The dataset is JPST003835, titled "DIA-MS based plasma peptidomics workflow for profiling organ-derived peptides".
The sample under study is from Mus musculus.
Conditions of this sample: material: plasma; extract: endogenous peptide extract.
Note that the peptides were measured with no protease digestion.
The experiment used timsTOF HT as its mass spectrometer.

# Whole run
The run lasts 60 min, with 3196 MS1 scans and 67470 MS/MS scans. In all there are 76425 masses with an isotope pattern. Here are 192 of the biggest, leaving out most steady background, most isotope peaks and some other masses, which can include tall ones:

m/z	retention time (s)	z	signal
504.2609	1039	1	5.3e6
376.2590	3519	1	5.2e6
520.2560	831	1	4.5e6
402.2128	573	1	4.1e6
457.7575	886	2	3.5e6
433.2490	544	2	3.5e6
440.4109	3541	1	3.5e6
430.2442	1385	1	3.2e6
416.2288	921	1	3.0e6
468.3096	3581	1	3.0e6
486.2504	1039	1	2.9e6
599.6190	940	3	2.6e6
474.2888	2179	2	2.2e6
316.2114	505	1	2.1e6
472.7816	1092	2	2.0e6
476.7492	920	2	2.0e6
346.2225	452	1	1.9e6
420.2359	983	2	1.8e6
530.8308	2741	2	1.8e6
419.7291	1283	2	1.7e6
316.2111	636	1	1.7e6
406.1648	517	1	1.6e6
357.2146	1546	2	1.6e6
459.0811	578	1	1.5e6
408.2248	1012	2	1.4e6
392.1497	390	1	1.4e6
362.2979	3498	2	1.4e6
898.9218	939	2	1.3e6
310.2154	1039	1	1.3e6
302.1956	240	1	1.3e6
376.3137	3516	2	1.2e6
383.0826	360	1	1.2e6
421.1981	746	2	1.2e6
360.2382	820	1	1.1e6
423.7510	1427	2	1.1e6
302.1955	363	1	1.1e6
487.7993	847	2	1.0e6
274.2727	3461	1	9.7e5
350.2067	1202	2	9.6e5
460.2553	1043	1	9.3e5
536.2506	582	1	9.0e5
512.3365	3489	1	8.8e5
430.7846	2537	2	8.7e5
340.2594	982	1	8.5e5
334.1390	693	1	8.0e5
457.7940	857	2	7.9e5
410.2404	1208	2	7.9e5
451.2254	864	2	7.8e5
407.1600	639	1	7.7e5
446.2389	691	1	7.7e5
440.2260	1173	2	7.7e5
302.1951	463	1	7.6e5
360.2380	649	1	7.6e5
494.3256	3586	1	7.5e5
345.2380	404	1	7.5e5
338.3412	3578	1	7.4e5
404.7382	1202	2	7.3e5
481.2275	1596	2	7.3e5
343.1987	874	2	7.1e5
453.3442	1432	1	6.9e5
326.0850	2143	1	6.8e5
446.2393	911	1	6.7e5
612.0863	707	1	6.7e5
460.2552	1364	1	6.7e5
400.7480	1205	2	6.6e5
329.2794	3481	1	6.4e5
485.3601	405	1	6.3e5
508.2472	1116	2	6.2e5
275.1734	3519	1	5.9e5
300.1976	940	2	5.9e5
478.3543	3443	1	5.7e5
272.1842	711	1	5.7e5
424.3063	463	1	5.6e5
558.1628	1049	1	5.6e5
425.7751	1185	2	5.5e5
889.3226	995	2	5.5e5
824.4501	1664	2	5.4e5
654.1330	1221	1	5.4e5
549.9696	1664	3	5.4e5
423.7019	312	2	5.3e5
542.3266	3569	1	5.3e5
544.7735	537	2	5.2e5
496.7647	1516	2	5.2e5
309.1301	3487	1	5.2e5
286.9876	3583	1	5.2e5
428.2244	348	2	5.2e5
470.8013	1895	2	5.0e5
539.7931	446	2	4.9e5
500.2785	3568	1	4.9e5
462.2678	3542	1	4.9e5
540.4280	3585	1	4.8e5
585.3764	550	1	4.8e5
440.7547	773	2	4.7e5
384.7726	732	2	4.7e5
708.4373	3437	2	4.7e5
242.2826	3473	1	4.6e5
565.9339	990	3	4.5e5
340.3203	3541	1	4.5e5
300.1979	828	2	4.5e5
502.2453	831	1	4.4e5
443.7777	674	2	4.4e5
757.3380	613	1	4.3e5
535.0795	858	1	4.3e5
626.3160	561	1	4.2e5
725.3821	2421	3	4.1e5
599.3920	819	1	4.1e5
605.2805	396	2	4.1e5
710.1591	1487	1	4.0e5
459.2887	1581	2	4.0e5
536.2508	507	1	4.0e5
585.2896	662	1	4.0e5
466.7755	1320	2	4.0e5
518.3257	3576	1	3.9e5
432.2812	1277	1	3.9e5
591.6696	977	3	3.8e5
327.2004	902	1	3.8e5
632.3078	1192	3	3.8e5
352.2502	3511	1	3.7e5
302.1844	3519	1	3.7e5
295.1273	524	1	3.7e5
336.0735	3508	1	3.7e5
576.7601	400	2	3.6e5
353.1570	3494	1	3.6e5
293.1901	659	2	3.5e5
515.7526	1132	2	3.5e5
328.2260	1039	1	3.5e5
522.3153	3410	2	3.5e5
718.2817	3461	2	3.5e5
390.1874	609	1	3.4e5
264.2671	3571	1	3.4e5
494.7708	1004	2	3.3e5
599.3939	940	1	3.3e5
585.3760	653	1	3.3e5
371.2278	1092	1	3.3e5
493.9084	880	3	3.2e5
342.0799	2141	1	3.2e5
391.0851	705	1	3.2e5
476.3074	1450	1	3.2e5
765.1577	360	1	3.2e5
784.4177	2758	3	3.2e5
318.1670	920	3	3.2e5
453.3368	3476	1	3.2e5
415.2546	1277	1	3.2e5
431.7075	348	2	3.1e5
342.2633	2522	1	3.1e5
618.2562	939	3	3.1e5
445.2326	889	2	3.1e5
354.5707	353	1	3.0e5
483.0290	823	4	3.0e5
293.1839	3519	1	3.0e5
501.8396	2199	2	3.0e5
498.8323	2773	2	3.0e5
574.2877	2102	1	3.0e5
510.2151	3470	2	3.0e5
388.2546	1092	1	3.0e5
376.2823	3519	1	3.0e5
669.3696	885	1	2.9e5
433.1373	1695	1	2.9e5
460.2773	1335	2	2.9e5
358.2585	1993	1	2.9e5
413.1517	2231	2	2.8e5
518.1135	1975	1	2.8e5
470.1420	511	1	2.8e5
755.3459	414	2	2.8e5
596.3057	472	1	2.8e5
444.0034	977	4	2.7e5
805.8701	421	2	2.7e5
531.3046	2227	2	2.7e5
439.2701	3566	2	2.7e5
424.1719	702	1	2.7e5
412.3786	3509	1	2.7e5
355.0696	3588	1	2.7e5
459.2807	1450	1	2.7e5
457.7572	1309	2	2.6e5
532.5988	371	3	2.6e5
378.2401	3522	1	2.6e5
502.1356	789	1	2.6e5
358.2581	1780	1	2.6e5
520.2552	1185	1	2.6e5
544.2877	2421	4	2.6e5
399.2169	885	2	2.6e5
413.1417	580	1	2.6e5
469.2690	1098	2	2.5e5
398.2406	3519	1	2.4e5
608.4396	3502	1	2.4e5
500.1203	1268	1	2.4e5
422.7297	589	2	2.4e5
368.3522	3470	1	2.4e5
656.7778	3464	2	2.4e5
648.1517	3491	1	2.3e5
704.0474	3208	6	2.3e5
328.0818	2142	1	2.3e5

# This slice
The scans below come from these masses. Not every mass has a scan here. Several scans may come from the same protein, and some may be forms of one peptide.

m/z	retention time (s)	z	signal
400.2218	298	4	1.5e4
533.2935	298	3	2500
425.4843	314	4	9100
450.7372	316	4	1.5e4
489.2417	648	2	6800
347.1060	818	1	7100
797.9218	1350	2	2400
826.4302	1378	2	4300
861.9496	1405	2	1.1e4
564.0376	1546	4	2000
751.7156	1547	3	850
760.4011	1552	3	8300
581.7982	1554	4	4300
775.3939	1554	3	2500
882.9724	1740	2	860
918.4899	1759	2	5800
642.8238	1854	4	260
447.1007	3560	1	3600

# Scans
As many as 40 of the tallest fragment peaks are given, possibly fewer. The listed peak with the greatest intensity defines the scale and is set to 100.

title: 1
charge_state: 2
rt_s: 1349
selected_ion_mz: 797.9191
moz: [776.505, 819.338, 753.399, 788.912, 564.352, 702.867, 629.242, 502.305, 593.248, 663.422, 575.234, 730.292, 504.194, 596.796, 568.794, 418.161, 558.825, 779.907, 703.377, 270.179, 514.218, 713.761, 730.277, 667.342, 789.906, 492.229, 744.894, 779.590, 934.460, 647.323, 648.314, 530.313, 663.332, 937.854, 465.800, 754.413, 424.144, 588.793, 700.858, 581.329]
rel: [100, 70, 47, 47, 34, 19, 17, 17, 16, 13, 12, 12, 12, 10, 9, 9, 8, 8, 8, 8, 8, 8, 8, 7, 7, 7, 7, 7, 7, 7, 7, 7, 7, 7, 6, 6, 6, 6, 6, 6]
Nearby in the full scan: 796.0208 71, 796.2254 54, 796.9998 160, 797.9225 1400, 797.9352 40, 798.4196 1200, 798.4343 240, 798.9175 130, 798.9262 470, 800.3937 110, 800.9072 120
Leading candidate: VLGPKPALPEGTEDTA - 0.90
Protein: Gelsolin (Gsn, P13020)
Fragment matches: 270.179 = b3+ | 514.218 = internal PEGTE | 530.313 = b11++ | 575.234 = y6-H2O+ | 593.248 = y6+ | 629.242 = internal PEGTED | 663.332 = y13++ | 663.422 = b7+ | 702.867 = b14++ | 744.894 = b15-NH3++ | 753.399 = b15++ | 776.505 = b8+ | 788.912 = p-H2O++ | 819.338 = y8+

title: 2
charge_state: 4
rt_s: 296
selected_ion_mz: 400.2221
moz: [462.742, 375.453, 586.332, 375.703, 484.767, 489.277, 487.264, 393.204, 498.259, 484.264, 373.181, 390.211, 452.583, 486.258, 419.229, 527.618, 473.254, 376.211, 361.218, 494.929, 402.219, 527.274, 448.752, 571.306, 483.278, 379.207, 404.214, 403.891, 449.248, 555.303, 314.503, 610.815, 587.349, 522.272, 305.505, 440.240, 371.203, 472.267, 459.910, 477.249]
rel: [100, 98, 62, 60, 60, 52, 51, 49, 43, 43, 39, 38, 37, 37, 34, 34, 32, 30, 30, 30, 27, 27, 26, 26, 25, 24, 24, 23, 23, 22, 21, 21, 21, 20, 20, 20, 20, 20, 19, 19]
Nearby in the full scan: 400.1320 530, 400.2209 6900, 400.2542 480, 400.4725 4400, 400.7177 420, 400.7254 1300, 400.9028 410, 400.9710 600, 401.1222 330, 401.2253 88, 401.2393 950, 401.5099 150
Leading candidate: SRGRAQERAPQSRV - 0.90
Protein: Gelsolin (Gsn, P13020)
Fragment matches: 314.503 = b8+++ | 361.218 = y3+ | 393.204 = b7++ | 440.240 = b4-NH3+ | 462.742 = b8-NH3++ | 489.277 = y4+ | 498.259 = b9-NH3++ | 527.274 = y9-NH3++ | 555.303 = b10++ | 571.306 = y10++ | 586.332 = y5+ | 610.815 = b11-NH3++

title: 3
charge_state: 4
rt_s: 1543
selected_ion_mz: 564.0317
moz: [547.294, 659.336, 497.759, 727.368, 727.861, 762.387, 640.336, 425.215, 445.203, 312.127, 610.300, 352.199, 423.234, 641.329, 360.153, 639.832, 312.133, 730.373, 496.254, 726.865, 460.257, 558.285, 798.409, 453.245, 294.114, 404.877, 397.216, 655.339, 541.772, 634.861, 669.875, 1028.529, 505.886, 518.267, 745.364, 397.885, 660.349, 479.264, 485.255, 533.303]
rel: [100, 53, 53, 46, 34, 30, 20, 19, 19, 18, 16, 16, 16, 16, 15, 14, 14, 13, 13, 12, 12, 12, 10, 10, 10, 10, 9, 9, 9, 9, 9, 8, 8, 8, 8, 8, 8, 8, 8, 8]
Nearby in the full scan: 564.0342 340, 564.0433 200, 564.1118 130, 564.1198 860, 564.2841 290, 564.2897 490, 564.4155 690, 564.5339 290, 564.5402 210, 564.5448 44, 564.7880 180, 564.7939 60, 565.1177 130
Leading candidate: SSHIANVERVPFDAATLHTST - 0.90
Protein: Gelsolin (Gsn, P13020)
Fragment matches: 294.114 = b3-H2O+ | 312.127 = b3+ | 352.199 = internal TLH | 360.153 = internal PFD | 397.216 = a4+ | 423.234 = internal ATLH | 425.215 = b4+ | 445.203 = y4+ | 453.245 = internal TLHT | 496.254 = b5+ | 497.759 = b9++ | 547.294 = b10++ | 558.285 = y5+ | 610.300 = b6+ | 641.329 = y6-H2O+ | 659.336 = y6+ | 660.349 = b12-H2O++ | 726.865 = b13++ | 730.373 = y7+ | 762.387 = b14++

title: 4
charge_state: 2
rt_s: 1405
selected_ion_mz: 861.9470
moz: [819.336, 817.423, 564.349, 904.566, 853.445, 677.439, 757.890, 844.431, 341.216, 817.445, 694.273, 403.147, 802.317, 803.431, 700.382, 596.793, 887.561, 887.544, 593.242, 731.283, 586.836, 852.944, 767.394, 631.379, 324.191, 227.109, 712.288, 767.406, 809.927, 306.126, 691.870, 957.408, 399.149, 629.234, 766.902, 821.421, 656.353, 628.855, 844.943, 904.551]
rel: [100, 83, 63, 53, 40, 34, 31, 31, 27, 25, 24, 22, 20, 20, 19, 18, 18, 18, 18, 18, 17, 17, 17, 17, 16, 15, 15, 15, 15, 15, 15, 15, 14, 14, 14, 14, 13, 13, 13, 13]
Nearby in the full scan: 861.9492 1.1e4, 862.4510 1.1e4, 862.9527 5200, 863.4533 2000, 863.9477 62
Relative to scan 1, the neutral mass is about 128.06 Da heavier. Shared peaks include that scan's y6+ and y8+. Shifted by that mass, divided by the ion's charge: scan 1's b8+ to 904.566 (b9+ here), b14++ to 766.902 (b15++ here), b15++ to 817.423 (b16++ here).
Leading candidate: QVLGPKPALPEGTEDTA - 0.90
Protein: Gelsolin (Gsn, P13020)
Fragment matches: 306.126 = y3+ | 324.191 = b3-NH3+ | 341.216 = b3+ | 403.147 = internal GTED | 593.242 = y6+ | 700.382 = b14-H2O++ | 757.890 = b15-H2O++ | 766.902 = b15++ | 767.406 = b15++ iso1 | 817.423 = b16++ | 819.336 = y8+ | 852.944 = p-H2O++ | 853.445 = p-NH3++ | 887.544 = b9-NH3+ | 904.566 = b9+

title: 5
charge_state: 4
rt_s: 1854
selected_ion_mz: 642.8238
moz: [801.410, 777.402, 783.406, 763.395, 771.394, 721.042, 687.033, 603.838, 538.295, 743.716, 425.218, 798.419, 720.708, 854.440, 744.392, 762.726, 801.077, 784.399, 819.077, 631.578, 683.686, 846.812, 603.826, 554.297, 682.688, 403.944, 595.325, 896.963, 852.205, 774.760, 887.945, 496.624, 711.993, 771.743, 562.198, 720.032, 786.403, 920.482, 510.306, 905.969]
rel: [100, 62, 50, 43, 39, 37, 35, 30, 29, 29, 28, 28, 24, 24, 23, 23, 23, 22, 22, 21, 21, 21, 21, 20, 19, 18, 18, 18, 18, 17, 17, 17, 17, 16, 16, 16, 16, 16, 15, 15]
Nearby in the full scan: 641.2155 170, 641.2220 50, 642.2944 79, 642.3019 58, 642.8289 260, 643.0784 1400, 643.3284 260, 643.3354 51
Leading candidate: LSSHIANVERVPFDAATLHTSTAM - 0.90
Protein: Gelsolin (Gsn, P13020)
Fragment matches: 425.218 = b4+ | 510.306 = a5+ | 538.295 = b5+ | 554.297 = b10++ | 595.325 = b11-NH3++ | 603.838 = b11++ | 687.033 = b19+++ | 720.708 = b20+++ | 721.042 = b20+++ iso1 | 783.406 = b14++ | 819.077 = y23+++ | 854.440 = b16++

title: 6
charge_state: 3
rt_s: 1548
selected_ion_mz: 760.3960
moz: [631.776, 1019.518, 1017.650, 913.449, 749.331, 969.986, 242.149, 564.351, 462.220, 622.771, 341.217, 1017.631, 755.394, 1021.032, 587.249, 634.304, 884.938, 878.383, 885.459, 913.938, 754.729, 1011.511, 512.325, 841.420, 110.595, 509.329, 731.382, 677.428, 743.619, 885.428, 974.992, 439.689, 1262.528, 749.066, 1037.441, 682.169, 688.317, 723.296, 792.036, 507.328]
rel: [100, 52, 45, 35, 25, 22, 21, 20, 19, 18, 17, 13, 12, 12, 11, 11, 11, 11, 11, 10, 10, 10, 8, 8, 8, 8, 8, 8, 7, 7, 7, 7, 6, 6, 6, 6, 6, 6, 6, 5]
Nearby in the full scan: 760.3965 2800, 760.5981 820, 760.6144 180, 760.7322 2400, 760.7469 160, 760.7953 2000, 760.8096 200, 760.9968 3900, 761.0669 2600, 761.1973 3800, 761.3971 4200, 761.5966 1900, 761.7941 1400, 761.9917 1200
Leading candidate: LQVLGPKPALPEGTEDTAKEDA - 0.90
Protein: Gelsolin (Gsn, P13020)
Fragment matches: 242.149 = b2+ | 341.217 = b3+ | 439.689 = y8++ | 462.220 = y4+ | 507.328 = internal PKPAL | 509.329 = b10++ | 622.771 = y12-H2O++ | 631.776 = y12++ | 634.304 = y6+ | 688.317 = y13++ | 749.331 = y7+ | 754.729 = p-NH3+++ | 878.383 = y8+ | 884.938 = y17++ | 913.449 = y18++ | 969.986 = y19++ | 1017.650 = b10+ | 1019.518 = y20++ | 1262.528 = y12+

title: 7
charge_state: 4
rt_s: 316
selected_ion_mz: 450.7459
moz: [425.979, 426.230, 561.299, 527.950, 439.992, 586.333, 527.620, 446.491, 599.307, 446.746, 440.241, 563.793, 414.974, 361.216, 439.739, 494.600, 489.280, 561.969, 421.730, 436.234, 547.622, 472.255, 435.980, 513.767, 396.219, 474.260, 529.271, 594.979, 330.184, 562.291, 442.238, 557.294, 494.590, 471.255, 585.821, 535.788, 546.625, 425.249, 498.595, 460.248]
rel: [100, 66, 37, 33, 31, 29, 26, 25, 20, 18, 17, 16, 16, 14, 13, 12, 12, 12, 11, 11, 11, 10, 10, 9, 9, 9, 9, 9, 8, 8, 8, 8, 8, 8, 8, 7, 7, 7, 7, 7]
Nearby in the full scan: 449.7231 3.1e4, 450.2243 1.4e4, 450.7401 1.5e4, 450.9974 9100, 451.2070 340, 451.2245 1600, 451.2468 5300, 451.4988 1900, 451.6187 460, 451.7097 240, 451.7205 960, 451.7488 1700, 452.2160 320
Leading candidate: TTSRGRAQERAPQSRV - 0.90
Protein: Gelsolin (Gsn, P13020)
Fragment matches: 330.184 = b6++ | 446.491 = p-NH3++++ | 446.746 = p-NH3++++ iso1 | 472.255 = y4-NH3+ | 489.280 = y4+ | 535.788 = y9++ | 563.793 = b10-NH3++ | 586.333 = y5+ | 599.307 = b11-NH3++

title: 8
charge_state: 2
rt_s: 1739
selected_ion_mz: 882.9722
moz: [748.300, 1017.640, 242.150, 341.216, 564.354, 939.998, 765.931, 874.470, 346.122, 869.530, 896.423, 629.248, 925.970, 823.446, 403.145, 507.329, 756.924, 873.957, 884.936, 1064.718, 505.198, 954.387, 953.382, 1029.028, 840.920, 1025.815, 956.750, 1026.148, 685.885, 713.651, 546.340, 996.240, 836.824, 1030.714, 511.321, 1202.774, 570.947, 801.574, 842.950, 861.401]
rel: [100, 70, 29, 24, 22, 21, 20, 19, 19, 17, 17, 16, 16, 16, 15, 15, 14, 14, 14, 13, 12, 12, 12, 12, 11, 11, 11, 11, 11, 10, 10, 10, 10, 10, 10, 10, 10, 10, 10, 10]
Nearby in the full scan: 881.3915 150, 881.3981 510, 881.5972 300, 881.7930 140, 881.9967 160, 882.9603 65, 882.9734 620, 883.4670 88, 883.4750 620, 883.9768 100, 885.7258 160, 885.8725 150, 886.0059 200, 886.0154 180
Compared with scan 6, this peptide measures about 514.24 Da lighter. Recurring here: scan 6's b2+, b3+ and b10+. Moved by the same mass: scan 6's y12+ to 748.300 (y7+ here).
Leading candidate: LQVLGPKPALPEGTEDT - 0.90
Protein: Gelsolin (Gsn, P13020)
Fragment matches: 242.150 = b2+ | 341.216 = b3+ | 346.122 = y3-H2O+ | 403.145 = internal GTED | 507.329 = internal PKPAL | 511.321 = b5+ | 748.300 = y7+ | 756.924 = b15-H2O++ | 765.931 = b15++ | 823.446 = b16++ | 861.401 = y8+ | 873.957 = p-H2O++ | 874.470 = p-NH3++ | 1017.640 = b10+

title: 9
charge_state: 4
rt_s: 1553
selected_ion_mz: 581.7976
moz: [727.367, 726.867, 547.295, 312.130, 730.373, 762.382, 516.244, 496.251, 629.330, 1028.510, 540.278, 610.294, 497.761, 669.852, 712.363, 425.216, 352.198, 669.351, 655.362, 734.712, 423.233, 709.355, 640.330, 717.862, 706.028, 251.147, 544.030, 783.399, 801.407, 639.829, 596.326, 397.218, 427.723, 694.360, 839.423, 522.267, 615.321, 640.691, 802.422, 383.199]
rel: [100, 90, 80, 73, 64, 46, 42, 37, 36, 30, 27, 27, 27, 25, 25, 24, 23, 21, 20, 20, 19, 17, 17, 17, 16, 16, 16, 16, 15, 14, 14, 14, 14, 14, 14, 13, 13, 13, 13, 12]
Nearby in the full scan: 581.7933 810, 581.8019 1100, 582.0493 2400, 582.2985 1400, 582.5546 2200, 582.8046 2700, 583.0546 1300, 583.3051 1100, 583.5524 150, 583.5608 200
Relative to scan 3, this peptide measures about 71.06 Da heavier. Shared peaks include that scan's b3+, b4+, b5+, b6+, b9++, b10++, b13++ and b14++.
Leading candidate: SSHIANVERVPFDAATLHTSTA - 0.99
Protein: Gelsolin (Gsn, P13020)
Fragment matches: 312.130 = b3+ | 352.198 = internal TLH | 397.218 = a4+ | 423.233 = internal ATLH | 425.216 = b4+ | 427.723 = y9-H2O++ | 496.251 = b5+ | 497.761 = b9++ | 516.244 = y5+ | 547.295 = b10++ | 610.294 = b6+ | 629.330 = y6+ | 669.351 = b12++ | 669.852 = b12++ iso1 | 709.355 = b7+ | 712.363 = y7-H2O+ | 717.862 = b13-H2O++ | 726.867 = b13++ | 727.367 = b13++ iso1 | 730.373 = y7+ | 762.382 = b14++ | 783.399 = y8-H2O+ | 801.407 = y8+ | 839.423 = b16-H2O++

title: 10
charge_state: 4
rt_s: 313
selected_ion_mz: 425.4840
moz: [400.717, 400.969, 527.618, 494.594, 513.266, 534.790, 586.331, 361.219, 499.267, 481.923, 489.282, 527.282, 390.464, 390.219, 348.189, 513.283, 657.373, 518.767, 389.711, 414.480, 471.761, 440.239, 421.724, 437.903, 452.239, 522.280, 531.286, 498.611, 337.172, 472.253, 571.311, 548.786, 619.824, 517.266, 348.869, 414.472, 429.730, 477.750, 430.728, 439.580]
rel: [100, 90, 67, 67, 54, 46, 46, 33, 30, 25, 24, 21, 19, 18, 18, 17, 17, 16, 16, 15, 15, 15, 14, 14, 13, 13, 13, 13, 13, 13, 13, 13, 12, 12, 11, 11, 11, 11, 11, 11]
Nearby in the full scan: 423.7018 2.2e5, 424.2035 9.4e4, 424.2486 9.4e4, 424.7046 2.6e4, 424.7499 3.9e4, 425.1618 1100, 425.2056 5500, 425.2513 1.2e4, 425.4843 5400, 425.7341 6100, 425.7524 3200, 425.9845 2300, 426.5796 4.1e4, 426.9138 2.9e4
Compared with scan 2, the neutral mass is about 101.05 Da heavier. The peaks in common include scan 2's y3+, y4+, y5+ and y10++. Shifted by that mass, divided by the ion's charge: scan 2's b8+++ to 348.189 (b9+++ here).
Leading candidate: TSRGRAQERAPQSRV - 0.99
Protein: Gelsolin (Gsn, P13020)
Fragment matches: 348.189 = b9+++ | 361.219 = y3+ | 452.239 = y12+++ | 471.761 = y8++ | 472.253 = y4-NH3+ | 489.282 = y4+ | 513.266 = b9-NH3++ | 527.282 = y9-NH3++ | 548.786 = b10-NH3++ | 571.311 = y10++ | 586.331 = y5+ | 657.373 = y6+

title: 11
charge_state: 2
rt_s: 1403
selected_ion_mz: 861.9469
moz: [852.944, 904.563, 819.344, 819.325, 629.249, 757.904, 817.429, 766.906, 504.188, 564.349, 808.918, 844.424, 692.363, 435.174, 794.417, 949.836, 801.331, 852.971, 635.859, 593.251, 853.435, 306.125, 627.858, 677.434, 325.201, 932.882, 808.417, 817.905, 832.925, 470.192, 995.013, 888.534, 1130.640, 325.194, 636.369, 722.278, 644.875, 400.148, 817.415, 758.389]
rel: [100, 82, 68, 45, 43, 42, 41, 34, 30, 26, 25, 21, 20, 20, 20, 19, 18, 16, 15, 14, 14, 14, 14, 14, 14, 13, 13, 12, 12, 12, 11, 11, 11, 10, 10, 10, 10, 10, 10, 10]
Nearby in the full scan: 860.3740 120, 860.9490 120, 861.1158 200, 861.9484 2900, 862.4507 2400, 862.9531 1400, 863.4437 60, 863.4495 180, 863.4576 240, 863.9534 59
The same precursor as scan 4 and at about the same time. Shared peaks include that scan's b9+, b15++, b16++, y3+, y6+ and y8+.
Leading candidate: QVLGPKPALPEGTEDTA - 0.90
Protein: Gelsolin (Gsn, P13020)
Fragment matches: 306.125 = y3+ | 435.174 = y4+ | 593.251 = y6+ | 635.859 = b13-H2O++ | 644.875 = b13++ | 722.278 = y7+ | 757.904 = b15-H2O++ | 758.389 = b15-NH3++ | 766.906 = b15++ | 801.331 = y8-H2O+ | 808.417 = b16-H2O++ | 808.918 = b16-NH3++ | 817.429 = b16++ | 819.344 = y8+ | 852.944 = p-H2O++ | 853.435 = p-NH3++ | 904.563 = b9+ | 1130.640 = b11+

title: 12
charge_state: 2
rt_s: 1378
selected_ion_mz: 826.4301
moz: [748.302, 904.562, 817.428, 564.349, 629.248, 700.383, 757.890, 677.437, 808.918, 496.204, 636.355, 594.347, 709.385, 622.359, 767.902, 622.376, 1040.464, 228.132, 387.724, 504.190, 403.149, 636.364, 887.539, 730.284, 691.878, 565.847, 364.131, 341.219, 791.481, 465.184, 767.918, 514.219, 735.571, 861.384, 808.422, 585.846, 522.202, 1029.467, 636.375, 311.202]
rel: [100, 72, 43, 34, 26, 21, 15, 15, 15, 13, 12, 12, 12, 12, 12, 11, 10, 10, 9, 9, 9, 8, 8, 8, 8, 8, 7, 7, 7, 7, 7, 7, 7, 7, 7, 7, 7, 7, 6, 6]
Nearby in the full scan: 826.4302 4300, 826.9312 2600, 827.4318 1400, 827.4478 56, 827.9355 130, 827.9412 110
Against scan 11, this peptide measures about 71.03 Da lighter. The peaks in common include that scan's b9+. Moved by the same mass: that scan's y4+ to 364.131 (y3+ here), y8+ to 748.302 (y7+ here).
Leading candidate: QVLGPKPALPEGTEDT - 0.99
Protein: Gelsolin (Gsn, P13020)
Fragment matches: 228.132 = b2+ | 341.219 = b3+ | 364.131 = y3+ | 387.724 = b8-NH3++ | 403.149 = internal GTED | 465.184 = y4+ | 504.190 = y5-H2O+ | 514.219 = internal PEGTE | 522.202 = y5+ | 594.347 = b12++ | 636.355 = b13-NH3++ | 700.383 = b14-H2O++ | 709.385 = b14++ | 730.284 = y7-H2O+ | 748.302 = y7+ | 757.890 = b15-H2O++ | 791.481 = b8+ | 817.428 = p-H2O++ | 861.384 = y8+ | 887.539 = b9-NH3+ | 904.562 = b9+ | 1029.467 = y10+

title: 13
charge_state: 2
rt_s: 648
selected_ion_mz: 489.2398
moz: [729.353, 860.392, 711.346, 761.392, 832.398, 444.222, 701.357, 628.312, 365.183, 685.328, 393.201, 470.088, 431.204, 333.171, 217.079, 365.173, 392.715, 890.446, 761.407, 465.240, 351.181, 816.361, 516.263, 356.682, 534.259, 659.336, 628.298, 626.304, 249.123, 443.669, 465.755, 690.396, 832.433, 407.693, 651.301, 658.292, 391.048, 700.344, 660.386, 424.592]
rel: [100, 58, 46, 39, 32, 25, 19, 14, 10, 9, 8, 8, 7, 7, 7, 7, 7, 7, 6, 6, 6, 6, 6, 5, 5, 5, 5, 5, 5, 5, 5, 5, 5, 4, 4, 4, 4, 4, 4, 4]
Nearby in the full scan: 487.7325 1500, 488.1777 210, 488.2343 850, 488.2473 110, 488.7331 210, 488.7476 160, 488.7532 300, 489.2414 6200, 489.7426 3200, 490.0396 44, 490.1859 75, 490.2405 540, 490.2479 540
Leading candidate: SEARPSTMV - 0.99
Protein: Gelsolin (Gsn, P13020)
Fragment matches: 217.079 = b2+ | 249.123 = y2+ | 365.183 = b7++ | 444.222 = b4+ | 534.259 = y5+ | 628.312 = b6+ | 701.357 = a7+ | 711.346 = b7-H2O+ | 729.353 = b7+ | 761.392 = y7+ | 832.398 = a8+ | 860.392 = b8+ | 890.446 = y8+

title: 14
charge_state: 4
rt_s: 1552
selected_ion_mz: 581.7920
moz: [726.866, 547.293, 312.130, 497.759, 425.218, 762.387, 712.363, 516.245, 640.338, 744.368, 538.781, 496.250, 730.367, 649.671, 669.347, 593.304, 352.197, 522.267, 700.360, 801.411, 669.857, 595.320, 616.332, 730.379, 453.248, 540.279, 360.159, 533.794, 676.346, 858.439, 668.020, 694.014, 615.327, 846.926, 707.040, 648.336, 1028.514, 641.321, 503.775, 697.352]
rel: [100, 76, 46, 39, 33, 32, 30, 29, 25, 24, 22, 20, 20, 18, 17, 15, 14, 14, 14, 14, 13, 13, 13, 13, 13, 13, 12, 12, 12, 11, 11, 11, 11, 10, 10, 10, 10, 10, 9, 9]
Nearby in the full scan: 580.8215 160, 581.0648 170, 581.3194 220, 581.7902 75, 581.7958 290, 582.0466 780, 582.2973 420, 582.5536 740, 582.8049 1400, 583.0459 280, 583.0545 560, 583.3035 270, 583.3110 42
The same precursor as scan 9 and at about the same time. Recurring here: scan 9's b9++, b10++, b12++, b13++, b14++, y5+, y7+ and y8+.
Leading candidate: SSHIANVERVPFDAATLHTSTA - 0.90
Protein: Gelsolin (Gsn, P13020)
Fragment matches: 312.130 = b3+ | 352.197 = internal TLH | 360.159 = internal PFD | 425.218 = b4+ | 453.248 = internal TLHT | 496.250 = b5+ | 497.759 = b9++ | 516.245 = y5+ | 538.781 = b10-NH3++ | 547.293 = b10++ | 669.347 = b12++ | 712.363 = y7-H2O+ | 726.866 = b13++ | 730.379 = y7+ | 762.387 = b14++ | 801.411 = y8+

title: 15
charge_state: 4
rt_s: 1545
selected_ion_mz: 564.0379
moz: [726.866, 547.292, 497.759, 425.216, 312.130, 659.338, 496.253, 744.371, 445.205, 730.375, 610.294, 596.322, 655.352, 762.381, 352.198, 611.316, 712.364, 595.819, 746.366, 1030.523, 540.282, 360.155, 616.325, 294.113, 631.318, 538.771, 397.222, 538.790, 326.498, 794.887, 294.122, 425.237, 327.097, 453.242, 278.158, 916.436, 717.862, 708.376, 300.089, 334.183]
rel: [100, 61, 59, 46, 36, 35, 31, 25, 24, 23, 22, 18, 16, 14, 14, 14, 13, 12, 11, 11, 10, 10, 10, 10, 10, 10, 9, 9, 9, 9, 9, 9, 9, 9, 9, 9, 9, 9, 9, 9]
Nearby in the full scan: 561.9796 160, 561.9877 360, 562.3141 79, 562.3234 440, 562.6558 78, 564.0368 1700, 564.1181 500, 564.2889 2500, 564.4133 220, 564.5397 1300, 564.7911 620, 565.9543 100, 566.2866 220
The same precursor as scan 3 and at about the same time. Recurring here: scan 3's b6+, b9++, b10++, b13++, b14++, y4+, y6+ and y7+.
Leading candidate: SSHIANVERVPFDAATLHTST - 0.99
Protein: Gelsolin (Gsn, P13020)
Fragment matches: 294.122 = b3-H2O+ | 312.130 = b3+ | 352.198 = internal TLH | 360.155 = internal PFD | 397.222 = a4+ | 425.216 = b4+ | 445.205 = y4+ | 496.253 = b5+ | 497.759 = b9++ | 540.282 = y5-H2O+ | 547.292 = b10++ | 595.819 = b11++ | 596.322 = b11++ iso1 | 610.294 = b6+ | 659.338 = y6+ | 708.376 = y13++ | 712.364 = y7-H2O+ | 717.862 = b13-H2O++ | 726.866 = b13++ | 730.375 = y7+ | 762.381 = b14++ | 916.436 = y9+

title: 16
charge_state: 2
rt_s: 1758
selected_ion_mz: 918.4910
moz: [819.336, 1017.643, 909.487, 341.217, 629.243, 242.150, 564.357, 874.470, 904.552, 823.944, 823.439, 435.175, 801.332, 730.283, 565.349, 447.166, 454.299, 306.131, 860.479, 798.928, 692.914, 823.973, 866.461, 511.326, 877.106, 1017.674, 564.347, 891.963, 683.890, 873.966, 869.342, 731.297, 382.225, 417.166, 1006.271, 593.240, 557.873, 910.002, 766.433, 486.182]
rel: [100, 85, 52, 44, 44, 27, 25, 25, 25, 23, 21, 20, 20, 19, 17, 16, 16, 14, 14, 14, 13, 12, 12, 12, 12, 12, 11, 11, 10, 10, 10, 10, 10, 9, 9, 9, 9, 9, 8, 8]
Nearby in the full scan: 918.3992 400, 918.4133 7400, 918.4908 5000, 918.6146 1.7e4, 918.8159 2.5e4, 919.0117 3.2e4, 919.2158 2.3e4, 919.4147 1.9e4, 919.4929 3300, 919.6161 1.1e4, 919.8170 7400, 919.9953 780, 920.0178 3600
Relative to scan 8, the neutral mass is about 71.04 Da heavier. The peaks in common include scan 8's b2+, b3+, b5+, b10+ and b16++. Shifted by that mass: scan 8's y7+ to 819.336 (y8+ here).
Leading candidate: LQVLGPKPALPEGTEDTA - 0.99
Protein: Gelsolin (Gsn, P13020)
Fragment matches: 242.150 = b2+ | 306.131 = y3+ | 341.217 = b3+ | 417.166 = y4-H2O+ | 435.175 = y4+ | 454.299 = b4+ | 511.326 = b5+ | 593.240 = y6+ | 629.243 = internal PEGTED | 801.332 = y8-H2O+ | 819.336 = y8+ | 823.439 = b16++ | 823.944 = b16++ iso1 | 873.966 = b17++ | 904.552 = b9+ | 909.487 = p-H2O++ | 1017.643 = b10+

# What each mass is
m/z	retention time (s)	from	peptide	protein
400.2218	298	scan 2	SRGRAQERAPQSRV	Gsn
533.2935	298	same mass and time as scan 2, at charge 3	SRGRAQERAPQSRV	Gsn
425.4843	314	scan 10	TSRGRAQERAPQSRV	Gsn
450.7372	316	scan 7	TTSRGRAQERAPQSRV	Gsn
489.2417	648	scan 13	SEARPSTMV	Gsn
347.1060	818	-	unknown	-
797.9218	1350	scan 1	VLGPKPALPEGTEDTA	Gsn
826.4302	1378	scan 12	QVLGPKPALPEGTEDT	Gsn
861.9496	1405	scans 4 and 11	QVLGPKPALPEGTEDTA	Gsn
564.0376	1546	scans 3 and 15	SSHIANVERVPFDAATLHTST	Gsn
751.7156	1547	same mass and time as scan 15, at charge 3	SSHIANVERVPFDAATLHTST	Gsn
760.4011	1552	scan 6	LQVLGPKPALPEGTEDTAKEDA	Gsn
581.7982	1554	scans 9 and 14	SSHIANVERVPFDAATLHTSTA	Gsn
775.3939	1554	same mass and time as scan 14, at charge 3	SSHIANVERVPFDAATLHTSTA	Gsn
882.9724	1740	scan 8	LQVLGPKPALPEGTEDT	Gsn
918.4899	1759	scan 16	LQVLGPKPALPEGTEDTA	Gsn
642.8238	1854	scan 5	LSSHIANVERVPFDAATLHTSTAM	Gsn
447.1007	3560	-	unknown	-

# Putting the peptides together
- Scans 1, 2, 3, 4, 5, 6, 7, 8, 9, 10, 11, 12, 13, 14, 15 and 16: 13 peptides of Gelsolin (Gsn, P13020). These scans cover residues 27-51, 269-290 and 408-431 of its 780 residues.